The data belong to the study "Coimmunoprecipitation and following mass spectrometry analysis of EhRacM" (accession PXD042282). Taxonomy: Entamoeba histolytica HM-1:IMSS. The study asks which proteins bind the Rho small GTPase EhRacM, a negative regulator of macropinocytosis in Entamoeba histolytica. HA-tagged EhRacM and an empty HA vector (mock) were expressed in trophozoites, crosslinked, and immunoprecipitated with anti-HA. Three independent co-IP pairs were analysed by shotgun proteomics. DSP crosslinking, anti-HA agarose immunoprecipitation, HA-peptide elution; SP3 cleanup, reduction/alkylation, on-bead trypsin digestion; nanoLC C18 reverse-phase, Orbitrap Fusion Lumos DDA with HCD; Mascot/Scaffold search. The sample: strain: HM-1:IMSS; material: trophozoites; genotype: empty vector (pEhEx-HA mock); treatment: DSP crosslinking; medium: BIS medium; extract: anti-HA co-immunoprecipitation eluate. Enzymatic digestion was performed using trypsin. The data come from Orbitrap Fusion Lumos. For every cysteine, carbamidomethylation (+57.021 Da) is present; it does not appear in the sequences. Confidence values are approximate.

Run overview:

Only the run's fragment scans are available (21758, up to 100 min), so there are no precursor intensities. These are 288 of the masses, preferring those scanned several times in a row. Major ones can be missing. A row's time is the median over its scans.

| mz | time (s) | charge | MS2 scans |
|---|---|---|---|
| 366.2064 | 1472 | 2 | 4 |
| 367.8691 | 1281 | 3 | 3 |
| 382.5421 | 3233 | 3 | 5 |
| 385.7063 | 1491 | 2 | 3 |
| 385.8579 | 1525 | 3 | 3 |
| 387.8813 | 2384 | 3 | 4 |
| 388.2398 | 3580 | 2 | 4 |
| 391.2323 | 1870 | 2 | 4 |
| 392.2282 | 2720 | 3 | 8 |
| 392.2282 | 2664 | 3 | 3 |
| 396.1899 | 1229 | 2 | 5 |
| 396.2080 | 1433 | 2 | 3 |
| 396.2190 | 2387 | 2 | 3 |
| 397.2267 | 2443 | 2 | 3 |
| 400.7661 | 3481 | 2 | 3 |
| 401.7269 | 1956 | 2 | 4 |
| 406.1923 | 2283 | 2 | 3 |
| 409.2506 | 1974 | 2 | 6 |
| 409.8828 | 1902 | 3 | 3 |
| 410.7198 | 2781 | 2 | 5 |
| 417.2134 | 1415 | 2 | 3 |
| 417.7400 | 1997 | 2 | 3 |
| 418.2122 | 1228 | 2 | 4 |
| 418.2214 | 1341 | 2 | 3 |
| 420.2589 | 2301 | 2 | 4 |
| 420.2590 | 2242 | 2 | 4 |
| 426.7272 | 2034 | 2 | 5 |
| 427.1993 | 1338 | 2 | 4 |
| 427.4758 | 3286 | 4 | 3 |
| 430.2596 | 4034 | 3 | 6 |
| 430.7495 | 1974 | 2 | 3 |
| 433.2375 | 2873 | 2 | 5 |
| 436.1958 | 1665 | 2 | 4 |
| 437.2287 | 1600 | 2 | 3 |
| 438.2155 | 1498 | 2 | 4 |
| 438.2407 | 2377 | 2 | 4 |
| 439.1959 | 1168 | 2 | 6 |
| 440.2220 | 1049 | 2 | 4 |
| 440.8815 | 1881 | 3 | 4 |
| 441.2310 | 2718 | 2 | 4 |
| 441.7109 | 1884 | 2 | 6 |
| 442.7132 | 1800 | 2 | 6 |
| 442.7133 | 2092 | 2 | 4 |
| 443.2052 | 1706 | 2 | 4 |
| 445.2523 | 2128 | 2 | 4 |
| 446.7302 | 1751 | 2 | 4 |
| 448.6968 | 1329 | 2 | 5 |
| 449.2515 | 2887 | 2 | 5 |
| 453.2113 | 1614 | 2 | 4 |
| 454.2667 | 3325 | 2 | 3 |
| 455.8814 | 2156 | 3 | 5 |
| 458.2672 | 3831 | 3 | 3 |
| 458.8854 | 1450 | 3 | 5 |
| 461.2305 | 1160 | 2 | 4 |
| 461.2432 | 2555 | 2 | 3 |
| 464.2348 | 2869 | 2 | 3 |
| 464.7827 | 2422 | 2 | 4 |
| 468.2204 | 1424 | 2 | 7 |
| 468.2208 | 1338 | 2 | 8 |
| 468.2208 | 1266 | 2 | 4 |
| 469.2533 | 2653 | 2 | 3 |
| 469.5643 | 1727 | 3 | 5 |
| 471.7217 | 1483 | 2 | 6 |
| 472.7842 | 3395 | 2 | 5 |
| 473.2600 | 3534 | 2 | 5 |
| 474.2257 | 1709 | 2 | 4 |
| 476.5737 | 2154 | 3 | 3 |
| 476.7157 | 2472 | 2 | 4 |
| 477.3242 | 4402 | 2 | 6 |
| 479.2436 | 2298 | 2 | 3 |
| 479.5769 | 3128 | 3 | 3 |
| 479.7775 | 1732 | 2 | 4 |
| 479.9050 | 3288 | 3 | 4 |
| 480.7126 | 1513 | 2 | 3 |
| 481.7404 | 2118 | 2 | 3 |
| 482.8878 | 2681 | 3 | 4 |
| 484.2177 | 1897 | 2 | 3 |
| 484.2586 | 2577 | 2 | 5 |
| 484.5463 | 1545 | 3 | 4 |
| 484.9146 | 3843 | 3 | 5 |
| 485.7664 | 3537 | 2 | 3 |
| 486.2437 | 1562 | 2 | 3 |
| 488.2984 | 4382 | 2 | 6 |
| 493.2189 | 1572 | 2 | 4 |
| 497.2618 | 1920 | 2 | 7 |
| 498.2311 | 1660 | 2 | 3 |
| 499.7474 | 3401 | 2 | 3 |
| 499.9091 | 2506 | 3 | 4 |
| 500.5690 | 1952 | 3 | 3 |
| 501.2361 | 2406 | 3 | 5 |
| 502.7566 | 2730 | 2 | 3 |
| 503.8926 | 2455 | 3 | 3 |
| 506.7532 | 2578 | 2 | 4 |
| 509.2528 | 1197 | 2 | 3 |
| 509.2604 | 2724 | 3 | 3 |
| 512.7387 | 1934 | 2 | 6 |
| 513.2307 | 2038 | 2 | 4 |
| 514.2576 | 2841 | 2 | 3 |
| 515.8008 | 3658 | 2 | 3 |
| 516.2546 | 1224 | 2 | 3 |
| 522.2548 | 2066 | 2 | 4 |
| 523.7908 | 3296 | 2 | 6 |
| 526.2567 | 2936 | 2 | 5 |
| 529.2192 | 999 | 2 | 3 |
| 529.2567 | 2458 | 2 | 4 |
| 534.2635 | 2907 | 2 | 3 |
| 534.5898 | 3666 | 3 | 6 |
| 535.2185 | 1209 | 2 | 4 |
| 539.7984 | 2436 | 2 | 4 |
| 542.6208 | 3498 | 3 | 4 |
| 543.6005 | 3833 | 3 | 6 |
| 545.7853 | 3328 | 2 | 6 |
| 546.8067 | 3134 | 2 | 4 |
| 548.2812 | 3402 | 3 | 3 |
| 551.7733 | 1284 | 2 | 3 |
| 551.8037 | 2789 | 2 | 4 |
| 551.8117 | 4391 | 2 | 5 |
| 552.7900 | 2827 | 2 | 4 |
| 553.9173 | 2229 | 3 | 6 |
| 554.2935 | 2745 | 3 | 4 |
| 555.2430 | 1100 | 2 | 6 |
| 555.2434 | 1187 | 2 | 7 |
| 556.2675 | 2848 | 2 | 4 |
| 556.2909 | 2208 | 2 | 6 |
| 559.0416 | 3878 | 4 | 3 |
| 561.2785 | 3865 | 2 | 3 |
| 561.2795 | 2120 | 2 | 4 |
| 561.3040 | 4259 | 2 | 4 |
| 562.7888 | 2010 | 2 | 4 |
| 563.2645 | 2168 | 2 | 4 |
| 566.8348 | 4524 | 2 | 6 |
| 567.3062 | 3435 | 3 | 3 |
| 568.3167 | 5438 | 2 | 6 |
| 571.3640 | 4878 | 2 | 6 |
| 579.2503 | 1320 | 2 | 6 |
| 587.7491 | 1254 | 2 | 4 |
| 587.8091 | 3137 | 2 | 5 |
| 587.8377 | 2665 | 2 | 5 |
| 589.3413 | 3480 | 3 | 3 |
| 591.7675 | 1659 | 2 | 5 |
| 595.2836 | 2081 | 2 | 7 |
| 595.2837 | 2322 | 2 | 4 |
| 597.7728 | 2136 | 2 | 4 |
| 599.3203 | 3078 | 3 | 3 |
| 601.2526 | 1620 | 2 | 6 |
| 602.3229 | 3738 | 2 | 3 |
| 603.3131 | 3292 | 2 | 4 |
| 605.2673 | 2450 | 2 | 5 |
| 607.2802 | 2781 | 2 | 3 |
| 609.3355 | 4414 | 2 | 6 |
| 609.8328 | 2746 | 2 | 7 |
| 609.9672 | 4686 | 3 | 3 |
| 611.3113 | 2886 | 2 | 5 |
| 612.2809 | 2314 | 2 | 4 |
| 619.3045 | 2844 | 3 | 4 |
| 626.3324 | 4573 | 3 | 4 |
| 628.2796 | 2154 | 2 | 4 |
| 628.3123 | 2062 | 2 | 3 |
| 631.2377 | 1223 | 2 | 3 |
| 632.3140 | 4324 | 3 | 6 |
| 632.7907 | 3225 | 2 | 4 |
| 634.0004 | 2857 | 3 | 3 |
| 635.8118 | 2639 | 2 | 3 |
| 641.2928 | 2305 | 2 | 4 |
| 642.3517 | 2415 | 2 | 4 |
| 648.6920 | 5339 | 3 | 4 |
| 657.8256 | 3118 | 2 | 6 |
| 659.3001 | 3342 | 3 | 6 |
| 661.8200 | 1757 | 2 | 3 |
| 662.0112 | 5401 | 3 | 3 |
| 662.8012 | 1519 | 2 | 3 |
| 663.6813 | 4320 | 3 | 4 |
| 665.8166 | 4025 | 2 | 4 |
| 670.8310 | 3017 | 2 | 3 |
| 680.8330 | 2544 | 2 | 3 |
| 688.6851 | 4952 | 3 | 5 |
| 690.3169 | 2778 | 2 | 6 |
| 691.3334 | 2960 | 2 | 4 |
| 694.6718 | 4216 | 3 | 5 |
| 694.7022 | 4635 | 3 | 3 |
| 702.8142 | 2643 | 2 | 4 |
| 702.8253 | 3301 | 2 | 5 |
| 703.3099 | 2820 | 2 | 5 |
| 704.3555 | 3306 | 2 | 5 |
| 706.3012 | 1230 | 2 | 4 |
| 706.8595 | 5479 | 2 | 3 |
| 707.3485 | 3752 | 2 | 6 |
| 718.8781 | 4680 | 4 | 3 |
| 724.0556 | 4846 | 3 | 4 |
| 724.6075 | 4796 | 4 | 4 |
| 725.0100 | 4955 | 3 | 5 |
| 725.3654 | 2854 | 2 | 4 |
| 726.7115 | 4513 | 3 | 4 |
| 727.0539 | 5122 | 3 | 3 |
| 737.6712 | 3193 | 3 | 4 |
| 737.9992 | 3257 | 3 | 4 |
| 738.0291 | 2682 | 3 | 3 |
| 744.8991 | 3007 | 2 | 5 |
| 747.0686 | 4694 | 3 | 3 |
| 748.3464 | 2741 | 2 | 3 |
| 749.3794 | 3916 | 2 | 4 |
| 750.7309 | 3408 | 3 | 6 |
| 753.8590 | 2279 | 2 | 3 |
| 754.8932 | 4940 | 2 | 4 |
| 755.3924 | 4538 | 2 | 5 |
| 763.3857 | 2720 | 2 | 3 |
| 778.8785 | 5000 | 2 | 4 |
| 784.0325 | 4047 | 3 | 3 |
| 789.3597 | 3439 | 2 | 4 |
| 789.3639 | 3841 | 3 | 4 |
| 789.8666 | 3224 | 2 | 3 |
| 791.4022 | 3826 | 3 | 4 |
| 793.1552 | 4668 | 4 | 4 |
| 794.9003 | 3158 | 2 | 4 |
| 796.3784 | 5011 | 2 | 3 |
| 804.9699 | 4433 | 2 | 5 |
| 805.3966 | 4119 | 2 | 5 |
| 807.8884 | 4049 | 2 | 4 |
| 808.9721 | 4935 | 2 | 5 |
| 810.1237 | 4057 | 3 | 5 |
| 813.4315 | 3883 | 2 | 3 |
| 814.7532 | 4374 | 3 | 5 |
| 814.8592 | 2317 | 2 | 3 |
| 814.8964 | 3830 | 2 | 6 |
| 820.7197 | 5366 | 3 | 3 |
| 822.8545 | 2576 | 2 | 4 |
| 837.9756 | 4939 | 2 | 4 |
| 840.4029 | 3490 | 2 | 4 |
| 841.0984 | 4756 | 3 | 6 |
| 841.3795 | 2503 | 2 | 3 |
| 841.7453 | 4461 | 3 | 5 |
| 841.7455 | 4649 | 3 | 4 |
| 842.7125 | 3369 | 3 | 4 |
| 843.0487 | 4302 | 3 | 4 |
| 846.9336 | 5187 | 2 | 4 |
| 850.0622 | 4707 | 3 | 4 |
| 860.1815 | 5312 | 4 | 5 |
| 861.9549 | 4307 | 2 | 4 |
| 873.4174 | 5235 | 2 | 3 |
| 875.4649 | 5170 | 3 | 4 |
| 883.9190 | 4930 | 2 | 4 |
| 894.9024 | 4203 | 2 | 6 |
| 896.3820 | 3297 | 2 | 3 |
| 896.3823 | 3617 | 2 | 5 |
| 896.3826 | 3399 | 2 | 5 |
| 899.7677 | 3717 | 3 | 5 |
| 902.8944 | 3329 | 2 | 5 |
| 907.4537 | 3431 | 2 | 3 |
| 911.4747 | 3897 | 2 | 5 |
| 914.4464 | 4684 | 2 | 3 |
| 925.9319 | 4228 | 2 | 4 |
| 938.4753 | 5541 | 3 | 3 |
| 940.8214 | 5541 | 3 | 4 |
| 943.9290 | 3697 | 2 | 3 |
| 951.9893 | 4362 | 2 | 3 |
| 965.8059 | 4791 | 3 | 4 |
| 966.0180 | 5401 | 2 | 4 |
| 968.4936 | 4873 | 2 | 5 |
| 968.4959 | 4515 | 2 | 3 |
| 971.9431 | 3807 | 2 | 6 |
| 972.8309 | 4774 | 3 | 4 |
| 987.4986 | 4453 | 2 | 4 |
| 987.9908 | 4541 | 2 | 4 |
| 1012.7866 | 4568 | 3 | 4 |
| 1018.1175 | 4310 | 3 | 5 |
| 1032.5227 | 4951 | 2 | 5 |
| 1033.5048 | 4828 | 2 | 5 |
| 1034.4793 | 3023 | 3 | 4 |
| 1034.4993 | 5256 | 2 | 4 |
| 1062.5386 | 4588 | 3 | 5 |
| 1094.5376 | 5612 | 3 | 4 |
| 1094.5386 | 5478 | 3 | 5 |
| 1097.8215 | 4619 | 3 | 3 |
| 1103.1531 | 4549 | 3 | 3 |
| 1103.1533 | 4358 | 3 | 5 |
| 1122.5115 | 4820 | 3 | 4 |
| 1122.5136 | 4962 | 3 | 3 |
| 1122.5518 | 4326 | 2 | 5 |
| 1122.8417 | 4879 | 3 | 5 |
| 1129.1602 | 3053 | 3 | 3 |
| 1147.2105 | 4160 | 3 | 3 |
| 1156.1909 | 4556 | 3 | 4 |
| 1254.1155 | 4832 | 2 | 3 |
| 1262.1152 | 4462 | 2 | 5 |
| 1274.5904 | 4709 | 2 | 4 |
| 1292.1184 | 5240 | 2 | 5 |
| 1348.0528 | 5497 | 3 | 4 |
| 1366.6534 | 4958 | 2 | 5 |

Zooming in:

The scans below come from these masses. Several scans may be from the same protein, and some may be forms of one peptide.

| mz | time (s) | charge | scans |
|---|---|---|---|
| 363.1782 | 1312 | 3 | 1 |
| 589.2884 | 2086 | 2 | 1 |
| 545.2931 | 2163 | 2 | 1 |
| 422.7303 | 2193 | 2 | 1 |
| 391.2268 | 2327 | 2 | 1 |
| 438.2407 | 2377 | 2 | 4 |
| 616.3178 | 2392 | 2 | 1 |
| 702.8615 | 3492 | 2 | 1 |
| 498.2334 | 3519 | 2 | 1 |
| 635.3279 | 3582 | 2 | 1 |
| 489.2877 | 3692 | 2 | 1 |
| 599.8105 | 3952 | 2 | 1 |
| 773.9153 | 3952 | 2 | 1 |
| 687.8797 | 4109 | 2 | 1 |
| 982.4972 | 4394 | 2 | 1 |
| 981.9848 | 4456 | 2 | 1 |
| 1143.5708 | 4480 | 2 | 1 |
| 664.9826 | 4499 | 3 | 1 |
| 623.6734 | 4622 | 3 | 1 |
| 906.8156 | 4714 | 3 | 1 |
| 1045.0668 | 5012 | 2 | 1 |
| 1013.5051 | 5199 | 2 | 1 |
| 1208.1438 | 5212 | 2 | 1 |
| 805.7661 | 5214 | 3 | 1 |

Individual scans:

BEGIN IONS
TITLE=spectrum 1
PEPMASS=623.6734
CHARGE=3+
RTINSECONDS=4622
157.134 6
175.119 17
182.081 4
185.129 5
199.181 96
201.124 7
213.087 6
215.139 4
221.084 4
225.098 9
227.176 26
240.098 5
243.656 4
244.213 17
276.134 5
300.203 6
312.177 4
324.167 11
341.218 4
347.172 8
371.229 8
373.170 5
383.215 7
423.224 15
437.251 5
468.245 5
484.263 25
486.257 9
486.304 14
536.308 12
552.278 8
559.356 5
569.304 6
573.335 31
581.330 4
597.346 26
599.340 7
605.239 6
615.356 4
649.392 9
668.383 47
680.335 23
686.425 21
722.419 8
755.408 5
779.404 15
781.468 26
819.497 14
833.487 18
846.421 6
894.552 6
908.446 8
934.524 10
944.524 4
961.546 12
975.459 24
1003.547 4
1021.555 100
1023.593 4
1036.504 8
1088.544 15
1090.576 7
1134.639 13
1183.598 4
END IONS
Interpretation: KLEPFACELLALTAHR (firm)
From: Uncharacterized protein (EHI_177440, C4LY47)
Identified fragments:
y_1+: 175.119
y_2+: 312.177
y_3+: 383.215
y_4+: 484.263
y_5+: 597.346
y_6+: 668.383
y_7+: 781.468
y_8+: 894.552
y_9+: 1023.593
b_3+: 371.229
b_5+: 615.356
b_7+: 846.421
b_8+: 975.459
b_9+: 1088.544
int(PFACE): 605.239

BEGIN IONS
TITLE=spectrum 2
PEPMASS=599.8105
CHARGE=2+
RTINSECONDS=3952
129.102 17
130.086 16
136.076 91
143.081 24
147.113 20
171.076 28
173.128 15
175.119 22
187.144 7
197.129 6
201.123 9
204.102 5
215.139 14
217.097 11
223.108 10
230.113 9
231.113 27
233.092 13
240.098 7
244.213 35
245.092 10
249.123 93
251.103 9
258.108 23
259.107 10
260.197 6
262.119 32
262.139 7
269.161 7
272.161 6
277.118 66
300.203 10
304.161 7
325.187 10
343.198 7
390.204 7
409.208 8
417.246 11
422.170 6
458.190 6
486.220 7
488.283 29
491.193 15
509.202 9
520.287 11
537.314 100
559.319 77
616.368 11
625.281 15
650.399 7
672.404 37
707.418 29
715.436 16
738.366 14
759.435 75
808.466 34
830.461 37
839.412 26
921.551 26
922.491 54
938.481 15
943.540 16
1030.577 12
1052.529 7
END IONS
Interpretation: EFYSLAAIER (firm)
From: Uncharacterized protein (EHI_177440, C4LY47)
Identified fragments:
y_1+: 175.119
y_2+: 304.161
y_3+: 417.246
y_4+: 488.283
y_5+: 559.319
y_6+: 672.404
y_7+: 759.435
y_8+: 922.491
b_2+: 277.118
b_2-H2O+: 259.107
b_3-H2O+: 422.170
b_4-H2O+: 509.202
a_2+: 249.123
int(AA): 143.081
int(SL-CO): 173.128
int(SL): 201.123
int(YS-CO): 223.108
int(YS-H2O): 233.092
int(YS): 251.103
int(SLA): 272.161
int(SLAA): 343.198
imm(Y): 136.076

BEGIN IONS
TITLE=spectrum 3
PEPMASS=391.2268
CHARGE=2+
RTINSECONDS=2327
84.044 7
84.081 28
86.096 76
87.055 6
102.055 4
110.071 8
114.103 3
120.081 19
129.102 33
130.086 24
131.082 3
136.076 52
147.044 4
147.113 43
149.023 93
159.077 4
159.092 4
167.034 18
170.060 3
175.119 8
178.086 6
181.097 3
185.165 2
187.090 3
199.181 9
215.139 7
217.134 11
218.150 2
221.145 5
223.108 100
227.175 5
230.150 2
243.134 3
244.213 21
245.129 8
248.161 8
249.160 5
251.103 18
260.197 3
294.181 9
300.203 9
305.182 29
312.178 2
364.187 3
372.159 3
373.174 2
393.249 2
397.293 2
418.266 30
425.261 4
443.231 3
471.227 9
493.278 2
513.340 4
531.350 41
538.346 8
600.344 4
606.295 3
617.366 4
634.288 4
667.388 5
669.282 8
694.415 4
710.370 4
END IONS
Interpretation: SYIIGTK (firm)
From: Uncharacterized protein (EHI_049950, C4LUJ3)
Identified fragments:
y_1+: 147.113
y_2+: 248.161
y_3+: 305.182
y_4+: 418.266
y_5+: 531.350
y_6+: 694.415
b_2+: 251.103
b_3+: 364.187
y_1-H2O+: 129.102
y_1-NH3+: 130.086
y_2-H2O+: 230.150
y_5-H2O+: 513.340
a_2+: 223.108
int(GT-CO): 131.082
int(GT): 159.077
int(II-CO): 199.181
int(II): 227.175
imm(K-NH3): 84.081
imm(L/I): 86.096
imm(Y): 136.076

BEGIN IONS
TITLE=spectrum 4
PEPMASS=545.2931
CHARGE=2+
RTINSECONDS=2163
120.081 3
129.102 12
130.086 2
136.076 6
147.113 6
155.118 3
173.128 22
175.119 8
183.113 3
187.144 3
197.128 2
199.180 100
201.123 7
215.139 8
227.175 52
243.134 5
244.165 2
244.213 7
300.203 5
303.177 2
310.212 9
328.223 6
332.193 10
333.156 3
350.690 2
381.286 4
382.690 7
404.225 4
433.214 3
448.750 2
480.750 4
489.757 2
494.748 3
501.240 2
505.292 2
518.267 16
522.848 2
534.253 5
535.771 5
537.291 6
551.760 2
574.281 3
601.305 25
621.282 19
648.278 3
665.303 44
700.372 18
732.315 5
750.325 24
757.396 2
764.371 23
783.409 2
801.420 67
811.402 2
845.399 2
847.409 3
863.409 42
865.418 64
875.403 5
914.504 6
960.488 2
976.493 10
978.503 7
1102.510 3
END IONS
Interpretation: ILIESSDGQK (firm)
From: Uncharacterized protein (EHI_049950, C4LUJ3)
Identified fragments:
y_1+: 147.113
y_3+: 332.193
y_5+: 534.253
y_6+: 621.282
y_7+: 750.325
y_8+: 863.409
y_9+: 976.493
b_2+: 227.175
y_1-H2O+: 129.102
y_1-NH3+: 130.086
y_7-H2O+: 732.315
y_8-H2O+: 845.399
a_2+: 199.180

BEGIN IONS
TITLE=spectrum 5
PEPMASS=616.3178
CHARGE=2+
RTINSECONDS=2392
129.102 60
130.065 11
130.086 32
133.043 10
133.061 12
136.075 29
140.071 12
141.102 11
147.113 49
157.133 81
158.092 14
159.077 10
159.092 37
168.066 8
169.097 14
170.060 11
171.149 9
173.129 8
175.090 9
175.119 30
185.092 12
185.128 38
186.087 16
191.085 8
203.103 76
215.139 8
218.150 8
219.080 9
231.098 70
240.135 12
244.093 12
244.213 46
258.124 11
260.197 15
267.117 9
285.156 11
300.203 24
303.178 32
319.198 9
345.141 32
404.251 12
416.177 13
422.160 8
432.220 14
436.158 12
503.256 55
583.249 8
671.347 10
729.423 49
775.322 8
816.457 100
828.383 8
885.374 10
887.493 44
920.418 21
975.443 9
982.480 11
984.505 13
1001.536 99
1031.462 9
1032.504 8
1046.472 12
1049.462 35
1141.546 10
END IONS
Interpretation: TENASLLAEQR (firm)
From: UDP-N-acetylglucosamine transporter, putative (EHI_124580, C4LZJ2)
Identified fragments:
y_1+: 175.119
y_2+: 303.178
y_3+: 432.220
y_4+: 503.256
y_6+: 729.423
y_7+: 816.457
y_8+: 887.493
y_9+: 1001.536
b_2+: 231.098
b_3+: 345.141
b_4+: 416.177
y_1-NH3+: 158.092
y_9-NH3+: 984.505
a_2+: 203.103
int(LA-CO): 157.133
int(AS): 159.077
int(LA): 185.128
int(NA): 186.087
int(EN): 244.093

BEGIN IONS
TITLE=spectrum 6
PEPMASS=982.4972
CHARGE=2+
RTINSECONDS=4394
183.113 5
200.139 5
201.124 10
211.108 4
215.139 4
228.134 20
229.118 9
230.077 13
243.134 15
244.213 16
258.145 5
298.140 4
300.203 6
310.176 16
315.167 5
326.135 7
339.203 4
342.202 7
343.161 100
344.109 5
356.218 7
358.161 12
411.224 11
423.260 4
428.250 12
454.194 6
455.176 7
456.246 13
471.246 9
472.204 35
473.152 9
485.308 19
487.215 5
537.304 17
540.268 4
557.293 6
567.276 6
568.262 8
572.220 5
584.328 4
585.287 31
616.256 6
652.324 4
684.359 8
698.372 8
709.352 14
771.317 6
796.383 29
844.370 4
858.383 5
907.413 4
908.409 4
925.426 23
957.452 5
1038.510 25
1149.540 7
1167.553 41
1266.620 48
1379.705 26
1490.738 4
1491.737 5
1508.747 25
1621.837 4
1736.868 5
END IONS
Interpretation: INDIEIVELESGDNIYK (firm)
From: Uncharacterized protein (EHI_177440, C4LY47)
Identified fragments:
y_2+: 310.176
y_3+: 423.260
y_4+: 537.304
y_5+: 652.324
y_6+: 709.352
y_7+: 796.383
y_8+: 925.426
y_9+: 1038.510
y_10+: 1167.553
y_11+: 1266.620
y_12+: 1379.705
y_13+: 1508.747
y_14+: 1621.837
y_15+: 1736.868
b_2+: 228.134
b_3+: 343.161
b_4+: 456.246
b_5+: 585.287
b_6+: 698.372
y_8-H2O+: 907.413
y_10-H2O+: 1149.540
y_13-H2O+: 1490.738
b_2-NH3+: 211.108
b_3-NH3+: 326.135
b_5-H2O+: 567.276
b_5-NH3+: 568.262
a_2+: 200.139
a_3+: 315.167
a_4+: 428.250
a_5+: 557.293
int(DI-CO): 201.124
int(IE-CO): 215.139
int(DI): 229.118
int(ND): 230.077
int(IE): 243.134
int(EIV): 342.202
int(IEI): 356.218
int(DIE): 358.161
int(DIEI): 471.246
int(NDIE): 472.204
y_8-H2O+ iso1: 908.409
y_13-H2O+ iso1: 1491.737

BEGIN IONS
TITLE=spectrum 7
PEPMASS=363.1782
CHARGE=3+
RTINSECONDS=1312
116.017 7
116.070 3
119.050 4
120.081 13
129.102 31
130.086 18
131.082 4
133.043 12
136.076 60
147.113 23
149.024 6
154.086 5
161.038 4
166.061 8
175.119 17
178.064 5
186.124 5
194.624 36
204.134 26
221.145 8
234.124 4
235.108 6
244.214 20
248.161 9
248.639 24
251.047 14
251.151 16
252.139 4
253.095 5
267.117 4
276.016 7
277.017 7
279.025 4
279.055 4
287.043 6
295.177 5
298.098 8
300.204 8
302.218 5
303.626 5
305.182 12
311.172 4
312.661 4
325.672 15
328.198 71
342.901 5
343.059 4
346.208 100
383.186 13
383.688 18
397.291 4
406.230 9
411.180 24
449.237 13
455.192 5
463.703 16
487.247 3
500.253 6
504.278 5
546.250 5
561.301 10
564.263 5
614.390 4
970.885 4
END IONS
Interpretation: IHCLDGSTGK (firm)
From: Uncharacterized protein (EHI_049950, C4LUJ3)
Identified fragments:
y_1+: 147.113
y_2+: 204.134
y_3+: 305.182
y_5+: 449.237
y_6+: 564.263
b_2+: 251.151
b_3+: 411.180
y_1-H2O+: 129.102
y_1-NH3+: 130.086
y_2-H2O+: 186.124
y_6-H2O+: 546.250
a_3+: 383.186
imm(C(cam)): 133.043

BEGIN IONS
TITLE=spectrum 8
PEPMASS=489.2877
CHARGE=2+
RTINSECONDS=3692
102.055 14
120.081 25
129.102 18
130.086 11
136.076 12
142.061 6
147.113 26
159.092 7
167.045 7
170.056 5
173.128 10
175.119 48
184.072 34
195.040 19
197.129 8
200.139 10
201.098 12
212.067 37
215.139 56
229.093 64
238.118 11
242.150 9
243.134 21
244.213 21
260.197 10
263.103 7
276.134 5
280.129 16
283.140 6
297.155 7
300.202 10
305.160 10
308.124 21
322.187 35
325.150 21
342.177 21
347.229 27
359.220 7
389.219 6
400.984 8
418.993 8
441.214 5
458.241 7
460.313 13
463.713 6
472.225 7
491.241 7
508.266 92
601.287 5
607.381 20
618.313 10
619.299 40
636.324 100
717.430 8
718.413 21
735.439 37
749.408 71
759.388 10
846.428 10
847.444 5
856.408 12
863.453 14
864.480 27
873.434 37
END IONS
Interpretation: LEQFLSIK (firm)
From: Uncharacterized protein (EHI_177440, C4LY47)
Identified fragments:
y_1+: 147.113
y_2+: 260.197
y_3+: 347.229
y_4+: 460.313
y_5+: 607.381
y_6+: 735.439
y_7+: 864.480
b_2+: 243.134
y_1-H2O+: 129.102
y_1-NH3+: 130.086
y_6-H2O+: 717.430
y_6-NH3+: 718.413
y_6-H2O++: 359.220
a_2+: 215.139
int(QFL): 389.219
imm(E): 102.055
imm(F): 120.081
Likely co-fragmented peptide: NNLQWFR [z=2] - y_1+ 175.119, b_2+ 229.093, y_2+ 322.187, b_3+ 342.177, y_3+ 508.266, y_4+ 636.324, y_5+ 749.408, y_6+ 863.453

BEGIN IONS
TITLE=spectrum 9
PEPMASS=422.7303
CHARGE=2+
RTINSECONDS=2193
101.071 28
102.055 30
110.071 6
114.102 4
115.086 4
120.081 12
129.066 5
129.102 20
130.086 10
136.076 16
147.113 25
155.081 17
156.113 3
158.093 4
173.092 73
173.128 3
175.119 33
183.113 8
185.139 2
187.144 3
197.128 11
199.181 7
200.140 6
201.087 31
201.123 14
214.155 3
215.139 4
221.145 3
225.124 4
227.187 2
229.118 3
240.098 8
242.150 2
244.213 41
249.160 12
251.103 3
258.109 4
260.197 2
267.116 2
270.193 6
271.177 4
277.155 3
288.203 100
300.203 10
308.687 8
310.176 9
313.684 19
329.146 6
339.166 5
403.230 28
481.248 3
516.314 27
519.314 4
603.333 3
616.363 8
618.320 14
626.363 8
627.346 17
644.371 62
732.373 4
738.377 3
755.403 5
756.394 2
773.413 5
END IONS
Interpretation: AEQLDIR (firm)
From: Uncharacterized protein (EHI_177440, C4LY47)
Identified fragments:
y_1+: 175.119
y_2+: 288.203
y_3+: 403.230
y_4+: 516.314
y_5+: 644.371
y_6+: 773.413
b_2+: 201.087
b_3+: 329.146
y_1-NH3+: 158.093
y_2-H2O+: 270.193
y_2-NH3+: 271.177
y_5-H2O+: 626.363
y_5-NH3+: 627.346
y_5-H2O++: 313.684
y_6-H2O+: 755.403
y_6-NH3+: 756.394
a_2+: 173.092
int(LD-CO): 201.123
int(QL-CO): 214.155
int(LD): 229.118
int(EQ-H2O): 240.098
int(QL): 242.150
int(EQ): 258.109
imm(Q): 101.071
imm(E): 102.055

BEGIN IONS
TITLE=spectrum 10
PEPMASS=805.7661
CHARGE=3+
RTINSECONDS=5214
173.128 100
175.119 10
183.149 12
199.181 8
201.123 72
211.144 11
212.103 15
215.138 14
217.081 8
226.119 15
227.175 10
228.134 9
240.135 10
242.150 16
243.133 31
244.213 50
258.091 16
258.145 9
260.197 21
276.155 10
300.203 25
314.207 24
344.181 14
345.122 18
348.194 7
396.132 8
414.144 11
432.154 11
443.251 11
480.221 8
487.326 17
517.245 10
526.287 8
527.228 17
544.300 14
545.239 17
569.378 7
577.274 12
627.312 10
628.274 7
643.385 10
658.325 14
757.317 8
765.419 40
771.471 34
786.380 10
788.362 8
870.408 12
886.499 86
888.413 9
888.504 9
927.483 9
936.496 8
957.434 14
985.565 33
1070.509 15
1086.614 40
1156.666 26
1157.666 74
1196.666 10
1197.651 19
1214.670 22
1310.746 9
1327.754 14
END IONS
Interpretation: SILETPCSSIIQTVDGNLNILK (firm)
From: Uncharacterized protein (EHI_177440, C4LY47)
Identified fragments:
y_2+: 260.197
y_4+: 487.326
y_7+: 771.471
y_8+: 886.499
y_9+: 985.565
y_10+: 1086.614
y_11+: 1214.670
y_12+: 1327.754
y_17++: 936.496
b_2+: 201.123
b_3+: 314.207
b_4+: 443.251
b_5+: 544.300
b_8+: 888.413
y_11-H2O+: 1196.666
y_11-NH3+: 1197.651
y_12-NH3+: 1310.746
y_17-H2O++: 927.483
b_5-H2O+: 526.287
b_8-H2O+: 870.408
b_9-H2O+: 957.434
b_10-H2O+: 1070.509
a_2+: 173.128
int(IL-CO): 199.181
int(LE-CO): 215.138
int(IL): 227.175
int(NL): 228.134
int(IQ): 242.150
int(LE): 243.133
int(PC): 258.091
int(LET): 344.181
int(PCS): 345.122
int(PCSS): 432.154
int(PCSSI): 545.239
int(PCSSII): 658.325

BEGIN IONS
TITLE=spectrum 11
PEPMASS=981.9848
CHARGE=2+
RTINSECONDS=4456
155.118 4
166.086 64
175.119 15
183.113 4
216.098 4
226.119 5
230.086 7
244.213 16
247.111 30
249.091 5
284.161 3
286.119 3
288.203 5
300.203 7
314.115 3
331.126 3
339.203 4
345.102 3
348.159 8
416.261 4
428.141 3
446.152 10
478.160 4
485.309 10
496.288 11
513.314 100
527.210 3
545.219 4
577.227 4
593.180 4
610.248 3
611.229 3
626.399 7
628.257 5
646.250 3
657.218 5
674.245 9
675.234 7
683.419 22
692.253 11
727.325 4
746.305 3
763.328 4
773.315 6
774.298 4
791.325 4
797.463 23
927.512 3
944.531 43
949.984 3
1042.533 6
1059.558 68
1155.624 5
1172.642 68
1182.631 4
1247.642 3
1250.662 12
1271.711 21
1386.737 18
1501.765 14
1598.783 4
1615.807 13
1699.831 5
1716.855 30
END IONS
Interpretation: VM(+15.99)TNDDVIDFNGLPQLR (firm)
From: Uncharacterized protein (EHI_177440, C4LY47)
Identified fragments:
y_1+: 175.119
y_2+: 288.203
y_3+: 416.261
y_4+: 513.314
y_5+: 626.399
y_6+: 683.419
y_7+: 797.463
y_8+: 944.531
y_9+: 1059.558
y_10+: 1172.642
y_11+: 1271.711
y_12+: 1386.737
y_13+: 1501.765
y_14+: 1615.807
y_15+: 1716.855
b_2+: 247.111
b_3+: 348.159
b_5+: 577.227
b_6+: 692.253
b_7+: 791.325
y_4-NH3+: 496.288
y_8-NH3+: 927.512
y_9-NH3+: 1042.533
y_10-NH3+: 1155.624
y_14-NH3+: 1598.783
y_15-NH3+: 1699.831
b_2-CH4SO+: 183.113
b_3-CH4SO+: 284.161
b_6-CH4SO+: 628.257
b_6-H2O+: 674.245
b_6-NH3+: 675.234
b_7-CH4SO+: 727.325
b_7-H2O+: 773.315
b_7-NH3+: 774.298
a_7+: 763.328
parent-CH4SO++: 949.984
int(TN): 216.098
int(PQ): 226.119
int(M(+15.99)T): 249.091
int(TND): 331.126
int(LPQ): 339.203
int(NDD): 345.102
int(TNDD): 446.152
int(M(+15.99)TND): 478.160

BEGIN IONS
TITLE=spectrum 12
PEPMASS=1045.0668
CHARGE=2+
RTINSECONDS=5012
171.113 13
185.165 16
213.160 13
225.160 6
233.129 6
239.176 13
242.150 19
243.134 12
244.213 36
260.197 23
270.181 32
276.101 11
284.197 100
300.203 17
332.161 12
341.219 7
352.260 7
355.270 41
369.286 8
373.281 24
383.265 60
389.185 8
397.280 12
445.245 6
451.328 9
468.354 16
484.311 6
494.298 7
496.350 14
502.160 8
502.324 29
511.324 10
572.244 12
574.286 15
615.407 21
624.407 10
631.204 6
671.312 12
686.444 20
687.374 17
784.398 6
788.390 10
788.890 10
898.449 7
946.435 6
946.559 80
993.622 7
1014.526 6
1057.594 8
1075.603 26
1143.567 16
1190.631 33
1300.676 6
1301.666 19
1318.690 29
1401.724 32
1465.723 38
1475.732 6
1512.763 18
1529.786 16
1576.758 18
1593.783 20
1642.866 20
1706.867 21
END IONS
Interpretation: LGLVLQM(+15.99)QDEPYALELIK (firm)
From: Uncharacterized protein (EHI_177440, C4LY47)
Identified fragments:
y_2+: 260.197
y_3+: 373.281
y_4+: 502.324
y_5+: 615.407
y_6+: 686.444
y_8+: 946.559
y_9+: 1075.603
y_10+: 1190.631
y_11+: 1318.690
y_12+: 1465.723
y_13+: 1593.783
y_14+: 1706.867
b_2+: 171.113
b_3+: 284.197
b_4+: 383.265
b_5+: 496.350
b_6+: 624.407
b_9+: 1014.526
b_10+: 1143.567
y_3-H2O+: 355.270
y_4-H2O+: 484.311
y_9-H2O+: 1057.594
y_11-H2O+: 1300.676
y_11-NH3+: 1301.666
y_12-CH4SO+: 1401.724
y_13-CH4SO+: 1529.786
y_13-NH3+: 1576.758
y_13-H2O++: 788.390
y_14-CH4SO+: 1642.866
a_5+: 468.354
int(LV-CO): 185.165
int(LV): 213.160
int(LQ): 242.150
int(LE): 243.134
int(GLV): 270.181
int(QM(+15.99)): 276.101
int(PYA): 332.161
int(VLQ): 341.219
int(LQM(+15.99)): 389.185
int(PYAL): 445.245
int(PYALE): 574.286
int(PYALEL): 687.374
y_13-H2O++ iso1: 788.890

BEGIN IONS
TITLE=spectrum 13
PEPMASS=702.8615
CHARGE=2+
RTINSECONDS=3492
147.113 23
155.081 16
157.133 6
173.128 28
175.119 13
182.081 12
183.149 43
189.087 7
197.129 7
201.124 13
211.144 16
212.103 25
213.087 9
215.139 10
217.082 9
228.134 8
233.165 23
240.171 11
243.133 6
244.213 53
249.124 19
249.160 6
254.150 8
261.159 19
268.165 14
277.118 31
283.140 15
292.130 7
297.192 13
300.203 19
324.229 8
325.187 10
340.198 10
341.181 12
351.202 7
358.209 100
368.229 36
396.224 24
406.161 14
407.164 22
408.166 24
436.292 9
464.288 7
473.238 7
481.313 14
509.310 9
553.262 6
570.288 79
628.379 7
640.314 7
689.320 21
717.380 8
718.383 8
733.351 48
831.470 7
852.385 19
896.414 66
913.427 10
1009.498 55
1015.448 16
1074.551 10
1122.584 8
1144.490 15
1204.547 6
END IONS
Interpretation: AGGPILYYPDPNK (firm)
From: Uncharacterized protein (EHI_177440, C4LY47)
Identified fragments:
y_1+: 147.113
y_2+: 261.159
y_3+: 358.209
y_4+: 473.238
y_5+: 570.288
y_6+: 733.351
y_7+: 896.414
y_8+: 1009.498
y_9+: 1122.584
b_4+: 283.140
b_5+: 396.224
b_6+: 509.310
y_3-H2O+: 340.198
y_3-NH3+: 341.181
y_5-NH3+: 553.262
a_5+: 368.229
a_6+: 481.313
int(GGP): 212.103
int(GPI): 268.165
int(PIL): 324.229
int(GGPI): 325.187

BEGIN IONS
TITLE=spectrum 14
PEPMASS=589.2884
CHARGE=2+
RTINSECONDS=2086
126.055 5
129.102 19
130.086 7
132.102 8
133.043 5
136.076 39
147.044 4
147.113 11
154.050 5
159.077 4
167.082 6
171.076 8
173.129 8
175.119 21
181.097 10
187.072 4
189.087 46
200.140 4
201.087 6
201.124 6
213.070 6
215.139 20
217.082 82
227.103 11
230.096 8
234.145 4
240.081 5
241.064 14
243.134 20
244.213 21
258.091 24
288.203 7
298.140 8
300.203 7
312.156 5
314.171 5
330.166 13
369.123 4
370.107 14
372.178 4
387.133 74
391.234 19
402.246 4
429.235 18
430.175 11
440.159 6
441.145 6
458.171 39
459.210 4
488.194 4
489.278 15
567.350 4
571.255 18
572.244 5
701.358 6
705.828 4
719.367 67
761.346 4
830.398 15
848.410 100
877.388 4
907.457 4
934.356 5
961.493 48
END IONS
Interpretation: SEIEETSNIR (firm)
From: Uncharacterized protein (EHI_049950, C4LUJ3)
Identified fragments:
y_1+: 175.119
y_2+: 288.203
y_3+: 402.246
y_4+: 489.278
y_6+: 719.367
y_7+: 848.410
y_8+: 961.493
b_2+: 217.082
b_3+: 330.166
b_4+: 459.210
y_6-H2O+: 701.358
y_7-H2O+: 830.398
b_3-H2O+: 312.156
a_2+: 189.087
int(EI-CO): 215.139
int(EI): 243.134
int(EIE): 372.178

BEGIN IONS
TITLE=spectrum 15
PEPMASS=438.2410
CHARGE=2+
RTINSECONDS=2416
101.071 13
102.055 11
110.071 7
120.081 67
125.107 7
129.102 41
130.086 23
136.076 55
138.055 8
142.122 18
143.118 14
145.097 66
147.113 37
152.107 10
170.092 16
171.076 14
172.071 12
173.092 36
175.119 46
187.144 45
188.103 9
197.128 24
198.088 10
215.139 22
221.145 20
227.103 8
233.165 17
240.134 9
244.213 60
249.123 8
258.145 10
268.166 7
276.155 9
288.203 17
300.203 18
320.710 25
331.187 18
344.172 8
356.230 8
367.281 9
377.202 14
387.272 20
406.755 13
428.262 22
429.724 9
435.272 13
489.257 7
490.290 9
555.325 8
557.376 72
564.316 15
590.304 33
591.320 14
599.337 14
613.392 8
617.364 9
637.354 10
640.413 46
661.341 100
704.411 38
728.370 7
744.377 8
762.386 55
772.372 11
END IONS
Interpretation: LTATQWR (good)
From: UDP-N-acetylglucosamine transporter, putative (EHI_124580, C4LZJ2)
Identified fragments:
y_1+: 175.119
y_3+: 489.257
y_4+: 590.304
y_5+: 661.341
y_6+: 762.386
b_2+: 215.139
y_2-NH3+: 344.172
y_6-H2O+: 744.377
b_2-H2O+: 197.128
b_3-H2O+: 268.166
a_2+: 187.144
parent-NH3++: 429.724
imm(Q): 101.071

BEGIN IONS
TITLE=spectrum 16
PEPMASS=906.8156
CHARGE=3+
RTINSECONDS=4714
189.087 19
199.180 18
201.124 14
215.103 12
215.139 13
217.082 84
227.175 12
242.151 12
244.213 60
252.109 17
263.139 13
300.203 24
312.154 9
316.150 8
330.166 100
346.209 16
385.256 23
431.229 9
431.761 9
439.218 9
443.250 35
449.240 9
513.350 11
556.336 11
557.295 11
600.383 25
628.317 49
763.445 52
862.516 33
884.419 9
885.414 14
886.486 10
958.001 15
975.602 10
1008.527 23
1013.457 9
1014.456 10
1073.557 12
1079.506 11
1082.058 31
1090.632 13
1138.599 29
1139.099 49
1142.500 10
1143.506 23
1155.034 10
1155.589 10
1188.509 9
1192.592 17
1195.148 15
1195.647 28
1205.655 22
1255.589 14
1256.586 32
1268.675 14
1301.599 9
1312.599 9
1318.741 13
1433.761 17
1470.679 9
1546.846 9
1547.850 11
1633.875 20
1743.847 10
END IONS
Interpretation: SEIILFTGSHSLDIDDIVYSKPIR (firm)
From: Uncharacterized protein (EHI_049950, C4LUJ3)
Identified fragments:
y_3+: 385.256
y_4+: 513.350
y_5+: 600.383
y_6+: 763.445
y_7+: 862.516
y_7++: 431.761
y_8+: 975.602
y_9+: 1090.632
y_10+: 1205.655
y_11+: 1318.741
y_12+: 1433.761
y_13+: 1546.846
y_14+: 1633.875
y_17++: 958.001
y_18++: 1008.527
y_19++: 1082.058
y_20++: 1138.599
y_21++: 1195.148
b_2+: 217.082
b_3+: 330.166
b_4+: 443.250
b_5+: 556.336
b_16+: 1743.847
b_3-H2O+: 312.154
a_2+: 189.087
int(II-CO): 199.180
int(SL): 201.124
int(II): 227.175
int(VY): 263.139
int(SLD): 316.150
y_20++ iso1: 1139.099
y_21++ iso1: 1195.647
y_13+ iso1: 1547.850

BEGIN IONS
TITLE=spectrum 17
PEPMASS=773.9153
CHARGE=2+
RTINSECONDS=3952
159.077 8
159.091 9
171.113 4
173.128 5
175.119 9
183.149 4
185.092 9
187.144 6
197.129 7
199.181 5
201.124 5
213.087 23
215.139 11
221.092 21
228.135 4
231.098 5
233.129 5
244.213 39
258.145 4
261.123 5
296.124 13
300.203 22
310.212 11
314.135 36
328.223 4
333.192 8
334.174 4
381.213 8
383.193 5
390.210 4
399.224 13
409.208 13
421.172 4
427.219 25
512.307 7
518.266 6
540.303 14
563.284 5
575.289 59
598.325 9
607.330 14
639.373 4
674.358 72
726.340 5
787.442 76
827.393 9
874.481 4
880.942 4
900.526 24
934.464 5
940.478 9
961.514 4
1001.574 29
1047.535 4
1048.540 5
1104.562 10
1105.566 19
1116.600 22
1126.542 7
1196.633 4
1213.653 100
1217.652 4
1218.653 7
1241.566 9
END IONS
Interpretation: YGIPDTIIVGNTAGR (firm)
From: Uncharacterized protein (EHI_049950, C4LUJ3)
Identified fragments:
y_1+: 175.119
y_5+: 518.266
y_6+: 575.289
y_7+: 674.358
y_8+: 787.442
y_9+: 900.526
y_10+: 1001.574
y_11+: 1116.600
y_12+: 1213.653
y_12++: 607.330
b_2+: 221.092
b_3+: 334.174
y_12-NH3+: 1196.633
y_12-H2O++: 598.325
int(GI): 171.113
int(PD-CO): 185.092
int(TI-CO): 187.144
int(TI-H2O): 197.129
int(PD): 213.087
int(TI): 215.139
int(PDT-H2O): 296.124
int(TII-H2O): 310.212
int(PDT): 314.135
int(TII): 328.223
int(GIPD): 383.193
int(IPDT): 427.219
int(PDTII): 540.303
int(PDTIIV): 639.373

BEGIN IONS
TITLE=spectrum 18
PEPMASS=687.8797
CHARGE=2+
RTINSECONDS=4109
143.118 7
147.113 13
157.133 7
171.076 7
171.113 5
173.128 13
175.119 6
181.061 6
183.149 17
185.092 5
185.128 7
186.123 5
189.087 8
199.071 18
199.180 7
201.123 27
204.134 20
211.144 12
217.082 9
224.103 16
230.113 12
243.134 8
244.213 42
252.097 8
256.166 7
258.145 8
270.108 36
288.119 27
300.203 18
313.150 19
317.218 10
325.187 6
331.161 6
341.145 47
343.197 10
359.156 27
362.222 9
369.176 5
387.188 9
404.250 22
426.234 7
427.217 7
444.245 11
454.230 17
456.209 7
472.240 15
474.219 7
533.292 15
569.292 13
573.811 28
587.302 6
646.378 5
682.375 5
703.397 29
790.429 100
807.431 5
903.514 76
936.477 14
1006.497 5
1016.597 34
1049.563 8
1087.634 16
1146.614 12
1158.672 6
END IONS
Interpretation: ESAALISGIESIGK (firm)
From: Uncharacterized protein (EHI_049950, C4LUJ3)
Identified fragments:
y_1+: 147.113
y_2+: 204.134
y_3+: 317.218
y_4+: 404.250
y_5+: 533.292
y_6+: 646.378
y_7+: 703.397
y_8+: 790.429
y_9+: 903.514
y_10+: 1016.597
y_11+: 1087.634
y_12+: 1158.672
b_2+: 217.082
b_3+: 288.119
b_4+: 359.156
b_5+: 472.240
y_2-H2O+: 186.123
y_7-H2O++: 343.197
b_2-H2O+: 199.071
b_3-H2O+: 270.108
b_4-H2O+: 341.145
b_5-H2O+: 454.230
a_2+: 189.087
a_4+: 331.161
a_5+: 444.245
int(GI-CO): 143.118
int(AL-CO): 157.133
int(GI): 171.113
int(IS-CO): 173.128
int(AL): 185.128
int(IS): 201.123
int(SAA): 230.113
int(IE): 243.134
int(AAL): 256.166
int(ISG): 258.145
int(SGIE): 387.188

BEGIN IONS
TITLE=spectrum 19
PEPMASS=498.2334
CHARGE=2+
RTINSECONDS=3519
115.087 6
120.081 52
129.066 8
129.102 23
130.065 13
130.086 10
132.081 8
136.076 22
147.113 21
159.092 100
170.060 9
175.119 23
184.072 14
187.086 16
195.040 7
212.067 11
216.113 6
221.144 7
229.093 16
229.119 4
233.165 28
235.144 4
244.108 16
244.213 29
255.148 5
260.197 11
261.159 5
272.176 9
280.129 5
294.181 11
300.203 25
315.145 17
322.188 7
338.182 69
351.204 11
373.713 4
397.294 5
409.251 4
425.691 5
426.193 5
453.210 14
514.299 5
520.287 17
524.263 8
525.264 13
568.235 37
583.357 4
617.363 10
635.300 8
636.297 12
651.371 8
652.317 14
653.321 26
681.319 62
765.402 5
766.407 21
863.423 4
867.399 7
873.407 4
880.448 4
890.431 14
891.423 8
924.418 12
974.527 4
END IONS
Interpretation: AGWLDDYR (firm)
From: Uncharacterized protein (EHI_177440, C4LY47)
Identified fragments:
y_1+: 175.119
y_2+: 338.182
y_3+: 453.210
y_4+: 568.235
y_5+: 681.319
y_6+: 867.399
y_7+: 924.418
b_2+: 129.066
b_3+: 315.145
y_6-NH3++: 425.691
imm(Y): 136.076
imm(W): 159.092

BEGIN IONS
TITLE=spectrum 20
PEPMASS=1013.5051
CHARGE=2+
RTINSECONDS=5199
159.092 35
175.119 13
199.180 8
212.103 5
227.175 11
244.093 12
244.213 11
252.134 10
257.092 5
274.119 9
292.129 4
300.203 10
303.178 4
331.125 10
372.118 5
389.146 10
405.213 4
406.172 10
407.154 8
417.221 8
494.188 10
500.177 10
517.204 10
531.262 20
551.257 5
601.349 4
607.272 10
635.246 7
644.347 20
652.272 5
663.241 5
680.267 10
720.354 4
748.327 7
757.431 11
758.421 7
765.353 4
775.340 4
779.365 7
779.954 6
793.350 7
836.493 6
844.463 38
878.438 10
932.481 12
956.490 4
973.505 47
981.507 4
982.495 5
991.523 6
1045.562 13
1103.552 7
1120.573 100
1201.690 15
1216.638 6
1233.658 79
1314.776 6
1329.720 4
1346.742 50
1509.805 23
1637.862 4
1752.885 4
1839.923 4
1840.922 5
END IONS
Interpretation: WSDQYLLFESLLNNQR (firm)
From: Uncharacterized protein (EHI_177440, C4LY47)
Identified fragments:
y_1+: 175.119
y_2+: 303.178
y_3+: 417.221
y_4+: 531.262
y_5+: 644.347
y_6+: 757.431
y_7+: 844.463
y_8+: 973.505
y_9+: 1120.573
y_10+: 1233.658
y_11+: 1346.742
y_12+: 1509.805
y_13+: 1637.862
y_14+: 1752.885
y_15+: 1839.923
b_2+: 274.119
b_3+: 389.146
b_4+: 517.204
b_5+: 680.267
b_6+: 793.350
y_9-NH3+: 1103.552
y_10-NH3+: 1216.638
y_11-NH3+: 1329.720
b_4-NH3+: 500.177
b_5-NH3+: 663.241
b_6-H2O+: 775.340
a_5+: 652.272
a_6+: 765.353
int(LL-CO): 199.180
int(LL): 227.175
int(DQ): 244.093
int(QY): 292.129
int(SDQ): 331.125
int(QYL): 405.213
int(DQY): 407.154
int(SDQY): 494.188
imm(W): 159.092
y_15+ iso1: 1840.922

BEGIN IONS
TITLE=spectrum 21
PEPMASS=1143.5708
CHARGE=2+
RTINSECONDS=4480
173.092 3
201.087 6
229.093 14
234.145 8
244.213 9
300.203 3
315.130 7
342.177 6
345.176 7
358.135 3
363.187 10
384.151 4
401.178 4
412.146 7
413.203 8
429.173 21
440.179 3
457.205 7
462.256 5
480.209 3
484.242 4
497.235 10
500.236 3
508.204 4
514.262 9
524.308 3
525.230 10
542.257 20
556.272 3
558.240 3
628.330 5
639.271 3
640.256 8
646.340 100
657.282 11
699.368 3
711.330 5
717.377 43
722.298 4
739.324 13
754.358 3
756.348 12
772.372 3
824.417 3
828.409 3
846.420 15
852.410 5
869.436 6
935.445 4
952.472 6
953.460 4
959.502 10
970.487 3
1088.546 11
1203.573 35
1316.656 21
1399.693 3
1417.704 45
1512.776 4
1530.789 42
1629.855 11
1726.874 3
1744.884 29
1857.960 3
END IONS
Interpretation: AENNIDVLTIDELEAPSVESK (firm)
From: UDP-N-acetylglucosamine transporter, putative (EHI_124580, C4LZJ2)
Identified fragments:
y_2+: 234.145
y_3+: 363.187
y_4+: 462.256
y_6+: 646.340
y_7+: 717.377
y_8+: 846.420
y_9+: 959.502
y_10+: 1088.546
y_11+: 1203.573
y_12+: 1316.656
y_13+: 1417.704
y_14+: 1530.789
y_15+: 1629.855
y_16+: 1744.884
y_17+: 1857.960
b_2+: 201.087
b_3+: 315.130
b_4+: 429.173
b_5+: 542.257
b_6+: 657.282
b_7+: 756.348
b_8+: 869.436
b_9+: 970.487
y_3-H2O+: 345.176
y_6-H2O+: 628.330
y_7-H2O+: 699.368
y_8-H2O+: 828.409
y_13-H2O+: 1399.693
y_14-H2O+: 1512.776
y_16-H2O+: 1726.874
b_4-NH3+: 412.146
b_5-NH3+: 525.230
b_6-H2O+: 639.271
b_6-NH3+: 640.256
b_7-NH3+: 739.324
b_8-NH3+: 852.410
b_9-H2O+: 952.472
b_9-NH3+: 953.460
a_2+: 173.092
a_4+: 401.178
a_5+: 514.262
int(NN): 229.093
int(NNI): 342.177
int(ENN): 358.135
int(PSVE): 413.203
int(NNID): 457.205
int(PSVES): 500.236

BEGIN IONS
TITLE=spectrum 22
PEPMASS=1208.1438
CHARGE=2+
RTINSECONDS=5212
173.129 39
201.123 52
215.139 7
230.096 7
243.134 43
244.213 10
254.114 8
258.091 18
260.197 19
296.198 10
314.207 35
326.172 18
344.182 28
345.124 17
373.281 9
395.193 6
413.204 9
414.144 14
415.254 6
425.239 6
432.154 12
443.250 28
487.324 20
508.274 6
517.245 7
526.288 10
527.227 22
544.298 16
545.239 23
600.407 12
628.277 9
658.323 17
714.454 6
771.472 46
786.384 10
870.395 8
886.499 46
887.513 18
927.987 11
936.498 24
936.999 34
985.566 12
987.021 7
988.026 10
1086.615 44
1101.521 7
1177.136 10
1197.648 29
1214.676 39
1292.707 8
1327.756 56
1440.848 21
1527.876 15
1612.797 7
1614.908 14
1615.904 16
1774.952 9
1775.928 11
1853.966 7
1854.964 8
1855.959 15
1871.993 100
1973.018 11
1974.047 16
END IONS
Same neutral mass as scan 10, in a different charge state and at about the same time. The peaks in common include scan 10's y_4+, y_7+, y_8+, y_9+, y_10+, y_11+, y_12+ and y_17++.
Interpretation: SILETPCSSIIQTVDGNLNILK (firm)
From: Uncharacterized protein (EHI_177440, C4LY47)
Identified fragments:
y_2+: 260.197
y_3+: 373.281
y_4+: 487.324
y_5+: 600.407
y_6+: 714.454
y_7+: 771.472
y_8+: 886.499
y_9+: 985.566
y_10+: 1086.615
y_11+: 1214.676
y_12+: 1327.756
y_13+: 1440.848
y_14+: 1527.876
y_15+: 1614.908
y_16+: 1774.952
y_17+: 1871.993
y_17++: 936.498
y_18++: 987.021
b_2+: 201.123
b_3+: 314.207
b_4+: 443.250
b_5+: 544.298
y_11-NH3+: 1197.648
y_17-H2O+: 1853.966
y_17-NH3+: 1854.964
y_17-NH3++: 927.987
b_3-H2O+: 296.198
b_4-H2O+: 425.239
b_5-H2O+: 526.288
b_8-H2O+: 870.395
a_2+: 173.129
a_4+: 415.254
int(LE-CO): 215.139
int(PC-CO): 230.096
int(LE): 243.134
int(PC): 258.091
int(LET-H2O): 326.172
int(LET): 344.182
int(PCS): 345.124
int(PCSS): 432.154
int(PCSSI): 545.239
int(PCSSII): 658.323
y_17++ iso1: 936.999
y_15+ iso1: 1615.904
y_17-NH3+ iso1: 1855.959

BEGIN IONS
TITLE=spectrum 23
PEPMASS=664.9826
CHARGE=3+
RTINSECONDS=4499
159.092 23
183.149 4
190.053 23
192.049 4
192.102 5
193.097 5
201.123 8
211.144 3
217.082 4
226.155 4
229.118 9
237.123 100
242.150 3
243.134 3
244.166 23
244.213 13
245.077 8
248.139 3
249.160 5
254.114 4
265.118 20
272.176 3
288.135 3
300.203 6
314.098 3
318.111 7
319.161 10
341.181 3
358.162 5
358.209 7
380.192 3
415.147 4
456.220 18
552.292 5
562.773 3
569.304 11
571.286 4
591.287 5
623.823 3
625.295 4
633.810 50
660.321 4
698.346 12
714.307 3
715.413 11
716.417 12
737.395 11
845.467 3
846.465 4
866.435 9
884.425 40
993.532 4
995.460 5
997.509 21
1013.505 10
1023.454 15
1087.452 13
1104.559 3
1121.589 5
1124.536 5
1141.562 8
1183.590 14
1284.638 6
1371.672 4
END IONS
Interpretation: TYLDESTWIWEIHGDK (firm)
From: Uncharacterized protein (EHI_177440, C4LY47)
Identified fragments:
y_3+: 319.161
y_4+: 456.220
y_5+: 569.304
y_6+: 698.346
y_7+: 884.425
y_8+: 997.509
y_9+: 1183.590
y_10+: 1284.638
y_11+: 1371.672
b_2+: 265.118
a_2+: 237.123
int(LD-CO): 201.123
int(ES): 217.082
int(LD): 229.118
int(EI): 243.134
int(DE): 245.077
int(TW): 288.135
int(LDE): 358.162
int(EIH): 380.192
imm(W): 159.092

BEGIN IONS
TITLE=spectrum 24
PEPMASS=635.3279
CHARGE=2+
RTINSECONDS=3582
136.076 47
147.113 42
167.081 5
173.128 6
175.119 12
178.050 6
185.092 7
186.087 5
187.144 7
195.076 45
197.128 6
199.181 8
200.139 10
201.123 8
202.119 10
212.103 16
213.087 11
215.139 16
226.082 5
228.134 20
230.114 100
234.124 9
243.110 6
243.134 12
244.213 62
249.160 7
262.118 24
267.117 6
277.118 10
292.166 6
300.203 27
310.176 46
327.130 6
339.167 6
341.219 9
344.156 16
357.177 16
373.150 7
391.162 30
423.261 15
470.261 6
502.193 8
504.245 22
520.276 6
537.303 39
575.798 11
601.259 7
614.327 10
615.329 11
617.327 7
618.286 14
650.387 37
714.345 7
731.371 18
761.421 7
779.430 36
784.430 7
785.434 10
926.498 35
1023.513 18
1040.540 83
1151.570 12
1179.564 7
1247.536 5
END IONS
Interpretation: TQNFEINIYK (firm)
From: Uncharacterized protein (EHI_177440, C4LY47)
Identified fragments:
y_1+: 147.113
y_2+: 310.176
y_3+: 423.261
y_4+: 537.303
y_5+: 650.387
y_6+: 779.430
y_7+: 926.498
y_8+: 1040.540
b_2+: 230.114
b_3+: 344.156
y_2-H2O+: 292.166
y_4-NH3+: 520.276
y_6-H2O+: 761.421
y_8-NH3+: 1023.513
y_9-NH3+: 1151.570
y_9-H2O++: 575.798
b_2-H2O+: 212.103
b_2-NH3+: 213.087
b_3-NH3+: 327.130
a_2+: 202.119
int(IN-CO): 200.139
int(EI-CO): 215.139
int(IN): 228.134
int(NF-CO): 234.124
int(QN): 243.110
int(EI): 243.134
int(NF): 262.118
int(FE): 277.118
int(EIN-H2O): 339.167
int(INI): 341.219
int(EIN): 357.177
int(NFE-H2O): 373.150
int(NFE): 391.162
int(EINI): 470.261
int(NFEI): 504.245
imm(Y): 136.076

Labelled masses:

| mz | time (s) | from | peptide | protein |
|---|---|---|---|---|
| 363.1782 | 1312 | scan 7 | IHCLDGSTGK | Uncharacterized protein (C4LUJ3) |
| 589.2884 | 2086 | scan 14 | SEIEETSNIR | Uncharacterized protein (C4LUJ3) |
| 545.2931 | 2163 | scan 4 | ILIESSDGQK | Uncharacterized protein (C4LUJ3) |
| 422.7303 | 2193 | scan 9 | AEQLDIR | Uncharacterized protein (C4LY47) |
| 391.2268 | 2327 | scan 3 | SYIIGTK | Uncharacterized protein (C4LUJ3) |
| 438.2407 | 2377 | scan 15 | LTATQWR | UDP-N-acetylglucosamine transporter, putative (C4LZJ2) |
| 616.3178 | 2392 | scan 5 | TENASLLAEQR | UDP-N-acetylglucosamine transporter, putative (C4LZJ2) |
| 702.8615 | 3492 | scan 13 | AGGPILYYPDPNK | Uncharacterized protein (C4LY47) |
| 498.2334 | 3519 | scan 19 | AGWLDDYR | Uncharacterized protein (C4LY47) |
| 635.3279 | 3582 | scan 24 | TQNFEINIYK | Uncharacterized protein (C4LY47) |
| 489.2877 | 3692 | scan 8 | LEQFLSIK | Uncharacterized protein (C4LY47) |
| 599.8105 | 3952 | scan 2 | EFYSLAAIER | Uncharacterized protein (C4LY47) |
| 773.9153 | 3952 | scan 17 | YGIPDTIIVGNTAGR | Uncharacterized protein (C4LUJ3) |
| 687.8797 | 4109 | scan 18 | ESAALISGIESIGK | Uncharacterized protein (C4LUJ3) |
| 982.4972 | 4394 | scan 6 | INDIEIVELESGDNIYK | Uncharacterized protein (C4LY47) |
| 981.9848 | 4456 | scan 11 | VM(+15.99)TNDDVIDFNGLPQLR | Uncharacterized protein (C4LY47) |
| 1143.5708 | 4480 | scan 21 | AENNIDVLTIDELEAPSVESK | UDP-N-acetylglucosamine transporter, putative (C4LZJ2) |
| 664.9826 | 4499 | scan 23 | TYLDESTWIWEIHGDK | Uncharacterized protein (C4LY47) |
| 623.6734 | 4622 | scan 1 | KLEPFACELLALTAHR | Uncharacterized protein (C4LY47) |
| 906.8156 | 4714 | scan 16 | SEIILFTGSHSLDIDDIVYSKPIR | Uncharacterized protein (C4LUJ3) |
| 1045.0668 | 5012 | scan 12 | LGLVLQM(+15.99)QDEPYALELIK | Uncharacterized protein (C4LY47) |
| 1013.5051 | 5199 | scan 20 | WSDQYLLFESLLNNQR | Uncharacterized protein (C4LY47) |
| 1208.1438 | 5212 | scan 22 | SILETPCSSIIQTVDGNLNILK | Uncharacterized protein (C4LY47) |
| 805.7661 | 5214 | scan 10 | SILETPCSSIIQTVDGNLNILK | Uncharacterized protein (C4LY47) |

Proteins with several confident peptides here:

- Scans 1, 2, 6, 8, 9, 10, 11, 12, 13, 19, 20, 22, 23 and 24: 13 peptides of Uncharacterized protein (EHI_177440, C4LY47). These scans cover residues 14-26, 47-71, 241-250, 475-484, 638-676, 696-711, 737-752, 833-863 and 877-894 of its 932 residues.
- Scans 3, 4, 7, 14, 16, 17 and 18: 7 peptides of Uncharacterized protein (EHI_049950, C4LUJ3). These scans cover residues 70-98, 194-203, 283-306, 368-374, 388-397 and 427-436 of its 543 residues.
- Scans 5, 15 and 21: 3 peptides of UDP-N-acetylglucosamine transporter, putative (EHI_124580, C4LZJ2). These scans cover residues 129-135 and 350-381 of its 389 residues.